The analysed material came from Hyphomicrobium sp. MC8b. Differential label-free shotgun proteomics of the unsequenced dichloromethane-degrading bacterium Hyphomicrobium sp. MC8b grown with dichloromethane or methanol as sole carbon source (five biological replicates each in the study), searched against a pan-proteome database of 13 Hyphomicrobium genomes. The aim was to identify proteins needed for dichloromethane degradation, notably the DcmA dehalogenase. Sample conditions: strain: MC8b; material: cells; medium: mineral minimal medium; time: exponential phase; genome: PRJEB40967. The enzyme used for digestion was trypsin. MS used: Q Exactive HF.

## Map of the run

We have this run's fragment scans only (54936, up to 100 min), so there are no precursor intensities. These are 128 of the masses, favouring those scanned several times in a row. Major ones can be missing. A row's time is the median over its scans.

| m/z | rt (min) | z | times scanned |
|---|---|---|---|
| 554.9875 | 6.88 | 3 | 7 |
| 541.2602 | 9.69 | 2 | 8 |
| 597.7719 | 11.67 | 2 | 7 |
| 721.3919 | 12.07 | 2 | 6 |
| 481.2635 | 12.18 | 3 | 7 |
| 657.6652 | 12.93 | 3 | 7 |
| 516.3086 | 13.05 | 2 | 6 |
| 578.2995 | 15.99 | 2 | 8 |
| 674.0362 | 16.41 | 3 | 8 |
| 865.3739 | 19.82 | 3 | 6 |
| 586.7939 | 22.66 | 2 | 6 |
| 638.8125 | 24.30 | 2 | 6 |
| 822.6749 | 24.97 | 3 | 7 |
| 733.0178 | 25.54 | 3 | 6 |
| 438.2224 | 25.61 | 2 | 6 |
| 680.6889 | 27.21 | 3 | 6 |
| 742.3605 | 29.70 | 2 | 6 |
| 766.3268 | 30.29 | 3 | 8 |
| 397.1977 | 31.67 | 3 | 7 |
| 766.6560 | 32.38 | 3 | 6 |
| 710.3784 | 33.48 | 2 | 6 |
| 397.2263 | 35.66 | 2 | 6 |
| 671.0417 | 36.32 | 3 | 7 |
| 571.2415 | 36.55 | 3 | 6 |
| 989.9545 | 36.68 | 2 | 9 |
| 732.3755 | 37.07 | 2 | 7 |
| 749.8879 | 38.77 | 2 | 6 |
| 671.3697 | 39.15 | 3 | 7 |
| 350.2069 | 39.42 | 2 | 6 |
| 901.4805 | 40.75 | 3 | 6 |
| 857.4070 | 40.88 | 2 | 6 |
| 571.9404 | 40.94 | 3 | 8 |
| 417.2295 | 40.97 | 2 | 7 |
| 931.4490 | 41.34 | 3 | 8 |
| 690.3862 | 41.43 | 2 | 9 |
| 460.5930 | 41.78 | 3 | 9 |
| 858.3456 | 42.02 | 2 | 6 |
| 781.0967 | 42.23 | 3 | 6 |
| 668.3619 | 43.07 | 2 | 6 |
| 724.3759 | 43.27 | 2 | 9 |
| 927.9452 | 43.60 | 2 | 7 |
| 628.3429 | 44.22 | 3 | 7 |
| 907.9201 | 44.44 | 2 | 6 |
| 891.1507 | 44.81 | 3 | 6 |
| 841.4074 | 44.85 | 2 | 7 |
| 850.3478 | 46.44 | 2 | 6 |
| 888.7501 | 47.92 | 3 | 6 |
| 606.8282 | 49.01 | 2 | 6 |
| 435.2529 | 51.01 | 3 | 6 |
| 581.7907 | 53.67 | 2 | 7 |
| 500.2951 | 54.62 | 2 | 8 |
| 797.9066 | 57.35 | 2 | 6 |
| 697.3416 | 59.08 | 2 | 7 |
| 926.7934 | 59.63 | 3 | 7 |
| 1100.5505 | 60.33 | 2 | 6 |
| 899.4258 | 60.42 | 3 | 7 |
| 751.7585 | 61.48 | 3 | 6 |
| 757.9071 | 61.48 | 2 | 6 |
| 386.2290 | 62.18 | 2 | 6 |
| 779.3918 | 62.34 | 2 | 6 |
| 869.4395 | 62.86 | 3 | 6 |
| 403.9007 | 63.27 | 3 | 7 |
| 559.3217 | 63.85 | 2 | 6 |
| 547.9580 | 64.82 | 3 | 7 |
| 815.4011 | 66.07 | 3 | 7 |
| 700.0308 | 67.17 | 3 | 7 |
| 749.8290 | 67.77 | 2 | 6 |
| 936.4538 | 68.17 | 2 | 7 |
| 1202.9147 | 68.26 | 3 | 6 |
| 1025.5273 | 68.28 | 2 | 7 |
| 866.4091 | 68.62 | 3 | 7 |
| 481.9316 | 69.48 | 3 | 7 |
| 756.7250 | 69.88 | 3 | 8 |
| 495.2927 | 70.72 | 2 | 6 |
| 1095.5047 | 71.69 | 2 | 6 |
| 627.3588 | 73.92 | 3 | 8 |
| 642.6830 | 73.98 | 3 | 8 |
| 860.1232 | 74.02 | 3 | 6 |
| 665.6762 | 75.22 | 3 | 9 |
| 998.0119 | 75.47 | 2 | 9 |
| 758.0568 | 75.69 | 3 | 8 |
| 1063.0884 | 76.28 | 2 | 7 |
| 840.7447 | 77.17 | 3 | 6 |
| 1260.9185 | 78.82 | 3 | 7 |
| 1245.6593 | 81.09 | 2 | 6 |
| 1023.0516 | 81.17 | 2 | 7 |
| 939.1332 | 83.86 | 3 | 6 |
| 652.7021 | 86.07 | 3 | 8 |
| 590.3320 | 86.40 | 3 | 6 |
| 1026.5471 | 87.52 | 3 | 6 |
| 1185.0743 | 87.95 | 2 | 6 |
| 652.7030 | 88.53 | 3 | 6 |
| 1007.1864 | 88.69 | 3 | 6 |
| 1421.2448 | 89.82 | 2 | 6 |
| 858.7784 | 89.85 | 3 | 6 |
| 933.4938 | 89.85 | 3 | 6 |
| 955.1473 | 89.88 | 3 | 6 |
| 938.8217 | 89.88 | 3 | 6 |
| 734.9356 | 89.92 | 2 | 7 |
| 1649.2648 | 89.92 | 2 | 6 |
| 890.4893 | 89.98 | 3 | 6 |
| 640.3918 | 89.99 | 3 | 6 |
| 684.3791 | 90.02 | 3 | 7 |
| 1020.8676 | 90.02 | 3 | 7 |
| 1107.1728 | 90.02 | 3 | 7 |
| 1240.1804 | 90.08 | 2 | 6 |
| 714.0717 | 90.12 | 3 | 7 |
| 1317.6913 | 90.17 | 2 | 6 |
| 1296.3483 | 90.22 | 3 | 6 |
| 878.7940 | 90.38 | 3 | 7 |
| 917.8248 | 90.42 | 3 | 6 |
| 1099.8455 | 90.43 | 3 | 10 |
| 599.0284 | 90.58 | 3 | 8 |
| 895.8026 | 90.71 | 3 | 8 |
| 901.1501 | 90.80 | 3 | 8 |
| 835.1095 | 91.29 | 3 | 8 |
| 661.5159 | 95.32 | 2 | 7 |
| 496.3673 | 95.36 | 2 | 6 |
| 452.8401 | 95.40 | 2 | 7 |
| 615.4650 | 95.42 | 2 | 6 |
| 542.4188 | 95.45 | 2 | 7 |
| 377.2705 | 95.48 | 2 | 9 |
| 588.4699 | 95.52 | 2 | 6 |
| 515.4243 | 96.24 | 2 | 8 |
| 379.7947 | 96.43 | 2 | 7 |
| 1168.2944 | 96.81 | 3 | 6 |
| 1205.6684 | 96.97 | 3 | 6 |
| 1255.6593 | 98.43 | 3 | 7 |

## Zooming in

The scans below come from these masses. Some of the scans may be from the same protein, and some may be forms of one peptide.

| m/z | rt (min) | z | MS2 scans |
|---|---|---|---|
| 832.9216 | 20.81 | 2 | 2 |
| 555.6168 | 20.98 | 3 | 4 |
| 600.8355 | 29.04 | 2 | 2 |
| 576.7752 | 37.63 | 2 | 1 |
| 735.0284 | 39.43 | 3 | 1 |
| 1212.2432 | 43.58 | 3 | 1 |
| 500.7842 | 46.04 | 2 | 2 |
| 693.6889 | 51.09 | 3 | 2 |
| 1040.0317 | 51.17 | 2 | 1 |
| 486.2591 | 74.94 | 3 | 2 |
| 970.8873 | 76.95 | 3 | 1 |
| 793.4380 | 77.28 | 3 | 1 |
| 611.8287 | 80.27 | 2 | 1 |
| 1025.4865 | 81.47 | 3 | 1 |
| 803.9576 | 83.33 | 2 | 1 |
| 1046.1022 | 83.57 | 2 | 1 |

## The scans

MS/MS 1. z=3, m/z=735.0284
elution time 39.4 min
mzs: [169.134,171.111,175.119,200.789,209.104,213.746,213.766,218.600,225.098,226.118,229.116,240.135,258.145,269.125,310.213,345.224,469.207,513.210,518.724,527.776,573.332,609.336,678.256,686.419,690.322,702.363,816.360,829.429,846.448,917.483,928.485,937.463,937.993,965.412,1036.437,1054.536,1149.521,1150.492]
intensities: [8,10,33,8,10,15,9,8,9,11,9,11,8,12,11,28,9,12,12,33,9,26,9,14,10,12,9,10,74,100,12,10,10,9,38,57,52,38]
Peak annotations: int VA at 171.111, y1 at 175.119, int HA at 209.104, int SH at 225.098, int VE at 229.116, int SVA-18 at 240.135, int SVA at 258.145, y3 at 345.224, b11^2+ at 518.724, y9^2+ at 527.776, y5 at 573.332, y6 at 686.419, y7-17 at 829.429, y7 at 846.448, y8 at 917.483, b10 at 965.412, b11 at 1036.437, y9 at 1054.536, b12 at 1149.521
Ranked matches:
1. GGSESHHSSVAIHAC(cam)LVEGLR - 90%
Source protein: Gamma-glutamyl phosphate reductase (proA, A0A1I7MTP2, Hyphomicrobium facile)

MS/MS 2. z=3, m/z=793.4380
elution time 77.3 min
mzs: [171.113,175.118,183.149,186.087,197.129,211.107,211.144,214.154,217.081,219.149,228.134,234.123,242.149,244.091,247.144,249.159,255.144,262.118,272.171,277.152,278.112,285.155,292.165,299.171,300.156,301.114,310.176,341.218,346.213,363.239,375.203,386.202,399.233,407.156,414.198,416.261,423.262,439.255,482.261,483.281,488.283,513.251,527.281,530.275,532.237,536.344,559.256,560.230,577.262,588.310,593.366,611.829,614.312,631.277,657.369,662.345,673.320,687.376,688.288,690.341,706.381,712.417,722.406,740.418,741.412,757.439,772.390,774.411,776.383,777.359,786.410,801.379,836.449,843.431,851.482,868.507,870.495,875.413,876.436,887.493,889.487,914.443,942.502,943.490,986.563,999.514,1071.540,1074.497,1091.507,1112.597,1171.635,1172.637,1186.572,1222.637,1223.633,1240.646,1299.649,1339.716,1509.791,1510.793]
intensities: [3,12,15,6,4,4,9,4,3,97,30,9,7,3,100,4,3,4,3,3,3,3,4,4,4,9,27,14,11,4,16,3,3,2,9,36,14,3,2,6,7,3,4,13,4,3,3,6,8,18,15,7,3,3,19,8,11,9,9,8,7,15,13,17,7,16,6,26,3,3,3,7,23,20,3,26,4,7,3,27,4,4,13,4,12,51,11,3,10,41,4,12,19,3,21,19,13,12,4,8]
Peak annotations: y1 at 175.118, y2-17 at 255.144, y2 at 272.171, b3 at 399.233, b8^2+ at 483.281, b4-17 at 513.251, b4 at 530.275, y6 at 657.369, a6 at 712.417, b6-18 at 722.406, b6 at 740.418, y7 at 772.390, y8 at 843.431, b7-17 at 851.482, b7 at 868.507, y9 at 942.502, y10 at 1071.540, y12 at 1299.649, y14 at 1509.791, y14 13C at 1510.793
Ranked matches:
1. RELMPLKPLVEEVADSQGLPR at M+1 - 99%

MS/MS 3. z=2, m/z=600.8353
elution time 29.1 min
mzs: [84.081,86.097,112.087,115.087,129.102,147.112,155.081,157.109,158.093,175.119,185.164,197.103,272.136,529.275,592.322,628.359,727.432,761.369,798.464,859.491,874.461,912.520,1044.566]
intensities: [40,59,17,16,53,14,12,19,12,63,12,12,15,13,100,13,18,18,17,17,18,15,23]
Peak annotations: imm(L/I) at 86.097, imm(R-17) at 112.087, y1-18 at 157.109, y1-17 at 158.093, y1 at 175.119, b2-17 at 197.103, y2-17 at 272.136, parent-17^2+ at 592.322, b6 at 628.359, b7 at 727.432, y7 at 761.369, b8 at 798.464, y8 at 874.461, b9 at 912.520, y10 at 1044.566
Ranked matches:
1. RGLIMGVANNR - 99%
Source protein: Enoyl-[acyl-carrier-protein] reductase [NADH] (SAMN04488557_2115, A0A1I7NGW4, Hyphomicrobium facile)

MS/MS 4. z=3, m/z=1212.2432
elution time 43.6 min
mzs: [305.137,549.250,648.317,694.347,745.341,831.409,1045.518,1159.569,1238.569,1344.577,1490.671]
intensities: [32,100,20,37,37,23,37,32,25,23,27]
Peak annotations: y5 at 549.250, y6 at 648.317, b7 at 694.347, b14^2+ at 745.341, b8 at 831.409, b10 at 1045.518, y11 at 1159.569, b23^2+ at 1238.569
Ranked matches:
1. GVSGE(me)IHHVDSGYHIQGMKNEDAPDISVVKSDEA - 35%
2. another sequence or form - 65%
Source protein: Enoyl-[acyl-carrier-protein] reductase [NADH] (SAMN04488557_2115, A0A1I7NGW4, Hyphomicrobium facile), if the peptide is right

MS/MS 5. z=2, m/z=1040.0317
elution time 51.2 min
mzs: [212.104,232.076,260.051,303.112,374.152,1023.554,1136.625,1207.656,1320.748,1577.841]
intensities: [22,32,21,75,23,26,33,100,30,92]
Peak annotations: b2 at 232.076, b3 at 303.112, b4 at 374.152, y9 at 1023.554, y10 at 1136.625, y11 at 1207.656, y12 at 1320.748, y15 at 1577.841
Ranked matches:
1. AC(cam)AAQGAEIALTYQGDALKK - 90%
Source protein: Enoyl-[acyl-carrier-protein] reductase [NADH] (SAMN04488557_2115, A0A1I7NGW4, Hyphomicrobium facile)

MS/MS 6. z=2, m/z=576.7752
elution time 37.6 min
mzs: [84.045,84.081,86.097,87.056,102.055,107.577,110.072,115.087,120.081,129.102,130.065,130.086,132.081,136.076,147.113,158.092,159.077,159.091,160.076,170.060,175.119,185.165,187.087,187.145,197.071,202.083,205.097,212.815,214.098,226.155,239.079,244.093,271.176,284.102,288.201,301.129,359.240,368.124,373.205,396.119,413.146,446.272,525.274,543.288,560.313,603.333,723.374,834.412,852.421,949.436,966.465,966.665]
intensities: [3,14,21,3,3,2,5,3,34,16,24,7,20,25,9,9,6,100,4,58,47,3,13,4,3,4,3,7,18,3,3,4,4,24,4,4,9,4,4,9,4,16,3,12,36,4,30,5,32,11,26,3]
Peak annotations: imm(E-18) at 84.045, imm(L/I) at 86.097, imm(N) at 87.056, imm(E) at 102.055, imm(Y) at 136.076, y1-17 at 158.092, int SA at 159.077, imm(W) at 159.091, y1 at 175.119, int NS at 202.083, int NE at 244.093, y2-17 at 271.176, b2-17 at 284.102, y2 at 288.201, b2 at 301.129, y3 at 359.240, b3-17 at 413.146, y4 at 446.272, y5-17 at 543.288, y5 at 560.313, y6 at 723.374, y7-18 at 834.412, y7 at 852.421, y8-17 at 949.436, y8 at 966.465
Ranked matches:
1. WNEYNSALR - 99%
Source protein: Enoyl-[acyl-carrier-protein] reductase [NADH] (SAMN04488557_2115, A0A1I7NGW4, Hyphomicrobium facile)

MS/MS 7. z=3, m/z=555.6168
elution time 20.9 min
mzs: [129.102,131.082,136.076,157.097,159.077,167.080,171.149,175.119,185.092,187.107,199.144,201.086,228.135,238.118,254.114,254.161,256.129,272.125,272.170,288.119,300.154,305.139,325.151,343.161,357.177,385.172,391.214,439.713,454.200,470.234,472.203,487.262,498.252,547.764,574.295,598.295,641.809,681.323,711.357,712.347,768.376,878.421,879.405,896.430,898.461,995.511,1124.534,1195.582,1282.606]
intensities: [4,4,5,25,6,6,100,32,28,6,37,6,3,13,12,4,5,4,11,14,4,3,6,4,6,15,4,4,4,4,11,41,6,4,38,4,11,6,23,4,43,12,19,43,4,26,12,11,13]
Peak annotations: int SA-28 at 131.082, int SP-28 at 157.097, int SA at 159.077, int SP-18 at 167.080, a2 at 171.149, y1 at 175.119, int SP at 185.092, int VS at 187.107, b2 at 199.144, int AE at 201.086, int VQ at 228.135, int PSA-18 at 238.118, int SPS-18 at 254.114, int PSA at 256.129, int SPS at 272.125, int SAE at 288.119, int AEV at 300.154, int SPSA at 343.161, int EVQ at 357.177, int PSAE at 385.172, y8-18^2+ at 439.713, y4-17 at 470.234, y4 at 487.262, y9^2+ at 498.252, y5 at 574.295, y11^2+ at 598.295, y12^2+ at 641.809, y13-18^2+ at 681.323, y6 at 711.357, y7 at 768.376, y8-18 at 878.421, y8-17 at 879.405, y8 at 896.430, y9 at 995.511, y10 at 1124.534, y11 at 1195.582, y12 at 1282.606
Ranked matches:
1. VVSPSAEVQGHSPSQR - 99%
Source protein: Iron-sulfur cluster carrier protein (SAMN04488557_2739, A0A1I7NPZ0, Hyphomicrobium facile)

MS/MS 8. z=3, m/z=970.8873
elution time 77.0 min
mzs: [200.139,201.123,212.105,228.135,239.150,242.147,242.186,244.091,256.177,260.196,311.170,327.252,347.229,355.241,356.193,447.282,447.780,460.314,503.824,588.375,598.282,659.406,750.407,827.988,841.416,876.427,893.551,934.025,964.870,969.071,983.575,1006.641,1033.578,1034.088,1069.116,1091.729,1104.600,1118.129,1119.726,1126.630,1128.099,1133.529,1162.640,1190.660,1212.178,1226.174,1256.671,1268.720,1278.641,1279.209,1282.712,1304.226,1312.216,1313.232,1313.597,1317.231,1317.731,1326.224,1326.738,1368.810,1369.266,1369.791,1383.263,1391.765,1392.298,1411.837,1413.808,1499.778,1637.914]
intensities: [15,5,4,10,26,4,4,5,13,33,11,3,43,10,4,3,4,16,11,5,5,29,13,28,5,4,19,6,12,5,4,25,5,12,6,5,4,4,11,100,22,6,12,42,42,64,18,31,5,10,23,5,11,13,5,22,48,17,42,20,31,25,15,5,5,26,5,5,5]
Peak annotations: int VT at 201.123, int PN at 212.105, b2-17 at 239.150, y2-18 at 242.186, int DAG at 244.091, b2 at 256.177, y2 at 260.196, int PNV at 311.170, a3 at 327.252, y3 at 347.229, b3 at 355.241, b9^2+ at 447.282, b9^2+ 13C at 447.780, y4 at 460.314, b10^2+ at 503.824, y6 at 588.375, int PNVTAD at 598.282, y7 at 659.406, y15^2+ at 750.407, b15^2+ at 827.988, b9 at 893.551, parent-18^3+ at 964.870, b10 at 1006.641, b19^2+ at 1033.578, b19^2+ 13C at 1034.088, b20^2+ at 1069.116, a11 at 1091.729, b21-17^2+ at 1118.129, b11 at 1119.726, b21^2+ at 1126.630, b23^2+ at 1190.660, b24^2+ at 1226.174, y13 at 1256.671, b25^2+ at 1282.712, b26-18^2+ at 1317.231, b26-17^2+ at 1317.731, b26^2+ at 1326.224, b13 at 1411.837, b15-17 at 1637.914
Ranked matches:
1. VRVPLGTIGIIYESRPNVTADAGALSLK - 99%
Source protein: Gamma-glutamyl phosphate reductase (proA, A0A1I7MTP2, Hyphomicrobium facile)

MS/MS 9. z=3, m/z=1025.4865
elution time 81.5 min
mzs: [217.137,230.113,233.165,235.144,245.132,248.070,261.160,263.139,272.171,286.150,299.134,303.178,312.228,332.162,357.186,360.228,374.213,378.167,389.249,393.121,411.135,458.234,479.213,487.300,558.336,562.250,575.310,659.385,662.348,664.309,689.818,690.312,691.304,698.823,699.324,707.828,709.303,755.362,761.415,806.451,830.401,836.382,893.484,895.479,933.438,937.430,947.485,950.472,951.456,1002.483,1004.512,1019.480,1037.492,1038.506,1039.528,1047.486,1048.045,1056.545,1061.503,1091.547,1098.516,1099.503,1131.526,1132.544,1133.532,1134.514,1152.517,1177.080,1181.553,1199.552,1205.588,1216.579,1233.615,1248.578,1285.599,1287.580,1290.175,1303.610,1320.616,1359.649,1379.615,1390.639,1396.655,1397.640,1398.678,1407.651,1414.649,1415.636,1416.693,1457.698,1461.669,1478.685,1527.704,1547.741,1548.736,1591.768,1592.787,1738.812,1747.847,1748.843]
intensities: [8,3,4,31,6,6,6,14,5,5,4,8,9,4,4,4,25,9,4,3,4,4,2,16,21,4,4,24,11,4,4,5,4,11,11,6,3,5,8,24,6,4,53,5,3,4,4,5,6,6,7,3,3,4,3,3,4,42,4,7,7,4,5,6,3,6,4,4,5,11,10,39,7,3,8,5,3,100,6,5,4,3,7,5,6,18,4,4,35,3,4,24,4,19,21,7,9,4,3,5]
Peak annotations: a2 at 235.144, b2-18 at 245.132, b2 at 263.139, y2-17 at 286.150, y2 at 303.178, y3-17 at 357.186, y3 at 374.213, b3 at 378.167, b4 at 479.213, y4 at 487.300, y5 at 558.336, b5-18 at 562.250, y6 at 659.385, b11^2+ at 664.309, b12-18^2+ at 698.823, b12-18^2+ 13C at 699.324, b12^2+ at 707.828, b6 at 709.303, y7 at 806.451, y8 at 893.484, b8-18 at 933.438, parent-18^3+ at 1019.480, b9 at 1098.516, b10-18 at 1181.553, b10 at 1199.552, b12 at 1414.649, y15 at 1747.847, y15 13C at 1748.843
Ranked matches:
1. YVDTTEKNFTQSM(ox)LISC(cam)FSFTALAQR - 90%
Source protein: a variant or close relative of Enoyl-[acyl-carrier-protein] reductase [NADH] (SAMN04488557_2115, A0A1I7NGW4, Hyphomicrobium facile)

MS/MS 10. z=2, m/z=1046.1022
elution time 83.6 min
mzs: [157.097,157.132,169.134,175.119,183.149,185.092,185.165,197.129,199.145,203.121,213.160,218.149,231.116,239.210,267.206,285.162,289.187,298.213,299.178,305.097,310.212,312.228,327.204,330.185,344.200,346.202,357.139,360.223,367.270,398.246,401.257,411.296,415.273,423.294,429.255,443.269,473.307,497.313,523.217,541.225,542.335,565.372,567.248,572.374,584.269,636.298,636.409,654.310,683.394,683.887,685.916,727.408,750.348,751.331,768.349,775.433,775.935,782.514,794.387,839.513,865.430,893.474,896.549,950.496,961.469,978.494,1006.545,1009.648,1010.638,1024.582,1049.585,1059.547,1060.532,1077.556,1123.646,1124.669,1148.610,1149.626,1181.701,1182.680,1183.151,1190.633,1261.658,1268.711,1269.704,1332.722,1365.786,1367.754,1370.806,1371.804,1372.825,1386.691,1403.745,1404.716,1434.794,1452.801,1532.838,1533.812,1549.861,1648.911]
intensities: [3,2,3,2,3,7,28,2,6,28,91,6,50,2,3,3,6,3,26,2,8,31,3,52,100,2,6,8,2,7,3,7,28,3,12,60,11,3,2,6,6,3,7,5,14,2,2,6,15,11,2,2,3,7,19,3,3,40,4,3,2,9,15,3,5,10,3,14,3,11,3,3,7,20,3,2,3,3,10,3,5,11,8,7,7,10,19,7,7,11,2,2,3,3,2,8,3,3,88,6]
Peak annotations: int PS-28 at 157.097, int VP-28 at 169.134, int PS at 185.092, a2 at 185.165, int VP at 197.129, int VV at 199.145, int VM-28 at 203.121, b2 at 213.160, y2 at 218.149, int VM at 231.116, y3 at 289.187, int PLV at 310.212, int LAAA at 327.204, int VMV at 330.185, b3 at 344.200, int P(ox)GGE at 357.139, y4 at 360.223, a4 at 415.273, int PLVL at 423.294, int VMVV at 429.255, b4 at 443.269, y5 at 473.307, int PSP(ox)GGE at 541.225, b5 at 542.335, int PLVLAA at 565.372, y6 at 572.374, int P(ox)GGELN at 584.269, y14^2+ at 683.394, y16^2+ at 775.433, y16^2+ 13C at 775.935, y8 at 782.514, y9 at 896.549, y10 at 1009.648, y14 at 1365.786, y15-18 at 1434.794, y15 at 1452.801, y16-17 at 1532.838, y16 at 1549.861, y17 at 1648.911
Ranked matches:
1. IVMVVPSP(ox)GGELNPLVLAAAK - 40%
2. another sequence or form - 60%
Source protein: Histidinol dehydrogenase (hisD, N0BFA0, Hyphomicrobium denitrificans), if the peptide is right

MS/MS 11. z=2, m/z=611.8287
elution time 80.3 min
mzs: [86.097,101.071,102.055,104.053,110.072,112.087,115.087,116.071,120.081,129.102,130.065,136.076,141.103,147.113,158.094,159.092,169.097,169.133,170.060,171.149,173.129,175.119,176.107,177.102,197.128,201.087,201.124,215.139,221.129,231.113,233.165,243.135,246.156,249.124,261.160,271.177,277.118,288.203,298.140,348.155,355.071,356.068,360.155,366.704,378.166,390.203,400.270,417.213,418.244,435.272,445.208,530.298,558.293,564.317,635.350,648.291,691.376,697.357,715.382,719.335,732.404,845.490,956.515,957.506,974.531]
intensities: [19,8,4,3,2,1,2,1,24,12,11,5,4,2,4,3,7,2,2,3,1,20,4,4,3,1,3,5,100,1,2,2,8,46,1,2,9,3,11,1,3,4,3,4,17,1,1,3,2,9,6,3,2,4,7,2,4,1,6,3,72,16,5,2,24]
Peak annotations: imm(L/I) at 86.097, imm(E) at 102.055, imm(R-17) at 112.087, imm(F) at 120.081, int PA-28 at 141.103, y1-17 at 158.094, int PA at 169.097, y1 at 175.119, int AE at 201.087, int EL-28 at 215.139, a2 at 221.129, b2-18 at 231.113, int FL-28 at 233.165, int EL at 243.135, b2 at 249.124, int FL at 261.160, y2-17 at 271.177, int FE at 277.118, y2 at 288.203, int PAE at 298.140, int AEF at 348.155, b3-18 at 360.155, y6^2+ at 366.704, b3 at 378.166, int FEL at 390.203, y3-17 at 418.244, y3 at 435.272, int PAEF at 445.208, int PAEFL at 558.293, y4 at 564.317, y5 at 635.350, y6-17 at 715.382, y6 at 732.404, y7 at 845.490, y8-18 at 956.515, y8-17 at 957.506, y8 at 974.531
Ranked matches:
1. TFELPAEFLR - 99%
Source protein: Iron-sulfur cluster carrier protein (SAMN04488557_2739, A0A1I7NPZ0, Hyphomicrobium facile)

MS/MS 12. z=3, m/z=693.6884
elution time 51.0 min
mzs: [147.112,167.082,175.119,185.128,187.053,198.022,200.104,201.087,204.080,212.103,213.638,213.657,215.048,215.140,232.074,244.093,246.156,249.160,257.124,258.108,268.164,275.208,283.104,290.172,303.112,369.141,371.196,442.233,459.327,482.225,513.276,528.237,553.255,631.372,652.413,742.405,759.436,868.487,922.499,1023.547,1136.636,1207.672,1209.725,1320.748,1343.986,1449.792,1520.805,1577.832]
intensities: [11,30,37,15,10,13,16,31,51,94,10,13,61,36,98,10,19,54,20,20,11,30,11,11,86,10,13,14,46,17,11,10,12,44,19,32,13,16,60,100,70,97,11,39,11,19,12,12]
The same neutral mass as scan 5, at another charge and at about the same time. The peaks in common include that scan's b2, b3, y9, y10, y11, y12 and y15.
Peak annotations: y1 at 147.112, int IA at 185.128, int AQ at 200.104, int AE at 201.087, a2 at 204.080, int LT at 215.140, b2 at 232.074, int GDA at 244.093, int AQG at 257.124, int GAE at 258.108, y2 at 275.208, b3 at 303.112, y4 at 459.327, y6 at 631.372, y7-17 at 742.405, y7 at 759.436, y8 at 922.499, y9 at 1023.547, y10 at 1136.636, y11 at 1207.672, y12 at 1320.748, y13 at 1449.792, y15 at 1577.832
Ranked matches:
1. AC(cam)AAQGAEIALTYQGDALKK - 99%
Source protein: Enoyl-[acyl-carrier-protein] reductase [NADH] (SAMN04488557_2115, A0A1I7NGW4, Hyphomicrobium facile)

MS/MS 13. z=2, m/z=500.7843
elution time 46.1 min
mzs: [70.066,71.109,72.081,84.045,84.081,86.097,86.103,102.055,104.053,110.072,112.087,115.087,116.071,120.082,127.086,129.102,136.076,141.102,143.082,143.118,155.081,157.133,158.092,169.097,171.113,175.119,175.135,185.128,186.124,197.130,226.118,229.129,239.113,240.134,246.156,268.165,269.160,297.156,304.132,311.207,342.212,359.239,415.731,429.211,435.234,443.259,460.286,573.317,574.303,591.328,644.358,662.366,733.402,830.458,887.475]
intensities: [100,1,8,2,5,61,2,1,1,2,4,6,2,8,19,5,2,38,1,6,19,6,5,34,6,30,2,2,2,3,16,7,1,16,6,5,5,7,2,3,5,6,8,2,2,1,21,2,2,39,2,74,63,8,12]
Peak annotations: imm(P) at 70.066, imm(L/I) at 86.097, imm(M) at 104.053, imm(R-17) at 112.087, int AA-28 at 115.087, int GP-28 at 127.086, int PA-28 at 141.102, int AA at 143.082, a2 at 143.118, int GP at 155.081, int LA-28 at 157.133, y1-17 at 158.092, int PA at 169.097, b2 at 171.113, y1 at 175.119, int LA at 185.128, int GPA at 226.118, y2-17 at 229.129, int PAA at 240.134, y2 at 246.156, b3 at 268.165, int GPAA at 297.156, int AMT at 304.132, y3-17 at 342.212, y3 at 359.239, y8^2+ at 415.731, y9-18^2+ at 435.234, y4-17 at 443.259, y4 at 460.286, y5-18 at 573.317, y5-17 at 574.303, y5 at 591.328, y6-18 at 644.358, y6 at 662.366, y7 at 733.402, y8 at 830.458, y9 at 887.475
Ranked matches:
1. LGPAAMTLAR - 65%
2. IGPAAMTLAR - 35%
These differ only by I and L, which have the same mass.
Source protein: Histidinol dehydrogenase (hisD, N0BFA0, Hyphomicrobium denitrificans)

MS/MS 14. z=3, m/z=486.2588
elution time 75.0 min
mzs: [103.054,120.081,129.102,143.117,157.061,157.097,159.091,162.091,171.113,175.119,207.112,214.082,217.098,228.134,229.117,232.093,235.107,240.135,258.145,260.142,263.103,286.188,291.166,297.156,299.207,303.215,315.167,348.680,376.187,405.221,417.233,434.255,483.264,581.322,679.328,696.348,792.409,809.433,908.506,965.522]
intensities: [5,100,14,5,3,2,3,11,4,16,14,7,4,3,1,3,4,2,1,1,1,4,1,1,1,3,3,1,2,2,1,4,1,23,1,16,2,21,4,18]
Peak annotations: imm(F) at 120.081, int GV-28 at 129.102, int GL-28 at 143.117, int GV at 157.097, int GL at 171.113, y1 at 175.119, a2 at 207.112, int SSG-18 at 214.082, b2-18 at 217.098, int GLG at 228.134, int LD at 229.117, int SSG at 232.093, b2 at 235.107, int SGL-18 at 240.135, int SGL at 258.145, int MK at 260.142, int DF at 263.103, y2-17 at 286.188, y4^2+ at 291.166, y2 at 303.215, int SGLG at 315.167, y5^2+ at 348.680, int LDF at 376.187, y6^2+ at 405.221, y3-17 at 417.233, y3 at 434.255, y8^2+ at 483.264, y4 at 581.322, y5-17 at 679.328, y5 at 696.348, y6-17 at 792.409, y6 at 809.433, y7 at 908.506, y8 at 965.522
Ranked matches:
1. FSSGLGVLDFMKR - 99%
Source protein: Histidinol dehydrogenase (hisD, N0BFA0, Hyphomicrobium denitrificans)

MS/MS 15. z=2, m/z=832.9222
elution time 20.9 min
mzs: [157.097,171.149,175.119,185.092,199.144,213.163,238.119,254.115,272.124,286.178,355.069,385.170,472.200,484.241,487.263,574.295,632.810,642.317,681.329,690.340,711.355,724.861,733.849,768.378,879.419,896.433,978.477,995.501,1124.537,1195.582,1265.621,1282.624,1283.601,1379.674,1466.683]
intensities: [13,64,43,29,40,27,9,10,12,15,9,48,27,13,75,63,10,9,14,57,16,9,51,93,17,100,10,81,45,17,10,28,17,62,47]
Same neutral mass as scan 7, in a different charge state and at about the same time. The peaks in common include scan 7's y5, y6, y7, y8, y9, y10, y11 and y12.
Peak annotations: int SP-28 at 157.097, a2 at 171.149, y1 at 175.119, int SP at 185.092, b2 at 199.144, int SPS-18 at 254.115, int SPS at 272.124, b3 at 286.178, int PSAE at 385.170, int PSAEV at 484.241, y4 at 487.263, y5 at 574.295, y12-18^2+ at 632.810, y13-18^2+ at 681.329, y13^2+ at 690.340, y6 at 711.355, y14-18^2+ at 724.861, y14^2+ at 733.849, y7 at 768.378, y8-17 at 879.419, y8 at 896.433, y9-17 at 978.477, y9 at 995.501, y10 at 1124.537, y11 at 1195.582, y12 at 1282.624, y13 at 1379.674, y14 at 1466.683
Ranked matches:
1. VVSPSAEVQGHSPSQR - 99%
Source protein: Iron-sulfur cluster carrier protein (SAMN04488557_2739, A0A1I7NPZ0, Hyphomicrobium facile)

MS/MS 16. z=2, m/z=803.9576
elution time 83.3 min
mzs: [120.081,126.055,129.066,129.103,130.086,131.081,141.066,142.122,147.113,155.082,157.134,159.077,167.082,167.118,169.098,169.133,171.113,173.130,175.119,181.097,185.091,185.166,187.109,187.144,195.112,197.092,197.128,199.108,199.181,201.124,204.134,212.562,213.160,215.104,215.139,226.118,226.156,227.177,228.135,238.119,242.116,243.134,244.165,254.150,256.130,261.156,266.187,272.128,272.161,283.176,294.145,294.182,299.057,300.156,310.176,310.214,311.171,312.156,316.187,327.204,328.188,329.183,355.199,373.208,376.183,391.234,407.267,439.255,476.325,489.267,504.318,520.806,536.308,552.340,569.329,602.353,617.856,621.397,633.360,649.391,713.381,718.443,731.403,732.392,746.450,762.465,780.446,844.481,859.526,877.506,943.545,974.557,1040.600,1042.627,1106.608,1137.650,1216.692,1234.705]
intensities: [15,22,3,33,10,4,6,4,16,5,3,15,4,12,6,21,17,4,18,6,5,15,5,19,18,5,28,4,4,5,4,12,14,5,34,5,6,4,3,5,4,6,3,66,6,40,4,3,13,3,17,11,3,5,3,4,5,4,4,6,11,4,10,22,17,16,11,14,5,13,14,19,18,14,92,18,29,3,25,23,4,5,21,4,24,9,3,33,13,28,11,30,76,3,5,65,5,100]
Peak annotations: y1-18 at 129.103, y1-17 at 130.086, a2 at 131.081, b2-18 at 141.066, y1 at 147.113, b2 at 159.077, int PP-28 at 167.118, int TP-28 at 171.113, int TP-18 at 181.097, int VI-28 at 185.166, y2-17 at 187.109, int TL-28 at 187.144, int PP at 195.112, int TL-18 at 197.128, int TP at 199.108, int LL-28 at 199.181, y2 at 204.134, int VI at 213.160, int TL at 215.139, int LL at 227.177, int LE at 243.134, a3 at 244.165, b3-18 at 254.150, y3 at 261.156, b3 at 272.161, int TLT at 316.187, int VID at 328.188, b4-18 at 355.199, b4 at 373.208, y4 at 376.183, y5 at 489.267, y10^2+ at 520.806, int PLLEV at 552.340, y11^2+ at 569.329, y12^2+ at 617.856, int PPLLEV at 649.391, y9 at 943.545, y10 at 1040.600, y11 at 1137.650, y12-18 at 1216.692, y12 at 1234.705
Ranked matches:
1. GTLTPPPLLEVIDGGK - 99%
Source protein: Iron-sulfur cluster carrier protein (SAMN04488557_2739, A0A1I7NPZ0, Hyphomicrobium facile)

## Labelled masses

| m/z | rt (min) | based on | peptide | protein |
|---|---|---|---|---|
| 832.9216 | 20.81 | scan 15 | VVSPSAEVQGHSPSQR | Iron-sulfur cluster carrier protein (A0A1I7NPZ0) |
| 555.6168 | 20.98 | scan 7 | VVSPSAEVQGHSPSQR | Iron-sulfur cluster carrier protein (A0A1I7NPZ0) |
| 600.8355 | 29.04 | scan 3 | RGLIMGVANNR | Enoyl-[acyl-carrier-protein] reductase [NADH] (A0A1I7NGW4) |
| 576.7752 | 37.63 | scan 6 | WNEYNSALR | Enoyl-[acyl-carrier-protein] reductase [NADH] (A0A1I7NGW4) |
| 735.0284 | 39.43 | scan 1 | GGSESHHSSVAIHAC(cam)LVEGLR | proA |
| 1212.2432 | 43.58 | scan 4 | GVSGE(me)IHHVDSGYHIQGMKNEDAPDISVVKSDEA (only a guess) | Enoyl-[acyl-carrier-protein] reductase [NADH] (A0A1I7NGW4), if the peptide is right |
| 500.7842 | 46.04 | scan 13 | LGPAAMTLAR (I or L uncertain) | hisD |
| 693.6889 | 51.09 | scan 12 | AC(cam)AAQGAEIALTYQGDALKK | Enoyl-[acyl-carrier-protein] reductase [NADH] (A0A1I7NGW4) |
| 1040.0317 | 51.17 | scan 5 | AC(cam)AAQGAEIALTYQGDALKK | Enoyl-[acyl-carrier-protein] reductase [NADH] (A0A1I7NGW4) |
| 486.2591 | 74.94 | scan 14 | FSSGLGVLDFMKR | hisD |
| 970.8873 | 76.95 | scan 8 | VRVPLGTIGIIYESRPNVTADAGALSLK | proA |
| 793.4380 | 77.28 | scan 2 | RELMPLKPLVEEVADSQGLPR at M+1 | - |
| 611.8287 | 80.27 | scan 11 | TFELPAEFLR | Iron-sulfur cluster carrier protein (A0A1I7NPZ0) |
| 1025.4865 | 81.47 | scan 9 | YVDTTEKNFTQSM(ox)LISC(cam)FSFTALAQR | a variant or close relative of Enoyl-[acyl-carrier-protein] reductase [NADH] (A0A1I7NGW4) |
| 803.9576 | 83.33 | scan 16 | GTLTPPPLLEVIDGGK | Iron-sulfur cluster carrier protein (A0A1I7NPZ0) |
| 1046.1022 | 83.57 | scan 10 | IVMVVPSP(ox)GGELNPLVLAAAK (only a guess) | hisD, if the peptide is right |

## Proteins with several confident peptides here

- Scans 1 and 8: 2 peptides of Gamma-glutamyl phosphate reductase (proA, A0A1I7MTP2, Hyphomicrobium facile). These scans cover residues 121-148 and 157-177 of its 428 residues.
- Scans 3, 5, 6, 9 and 12: 4 peptides of Enoyl-[acyl-carrier-protein] reductase [NADH] (SAMN04488557_2115, A0A1I7NGW4, Hyphomicrobium facile) or of its close relatives. Scan 4 may belong here too.
- Scans 7, 11, 15 and 16: 3 peptides of Iron-sulfur cluster carrier protein (SAMN04488557_2739, A0A1I7NPZ0, Hyphomicrobium facile). These scans cover residues 403-418 and 429-454 of its 520 residues.
- Scans 13 and 14: 2 peptides of Histidinol dehydrogenase (hisD, N0BFA0, Hyphomicrobium denitrificans). These scans cover residues 378-390 and 404-413 of its 432 residues. Scan 10 may belong here too.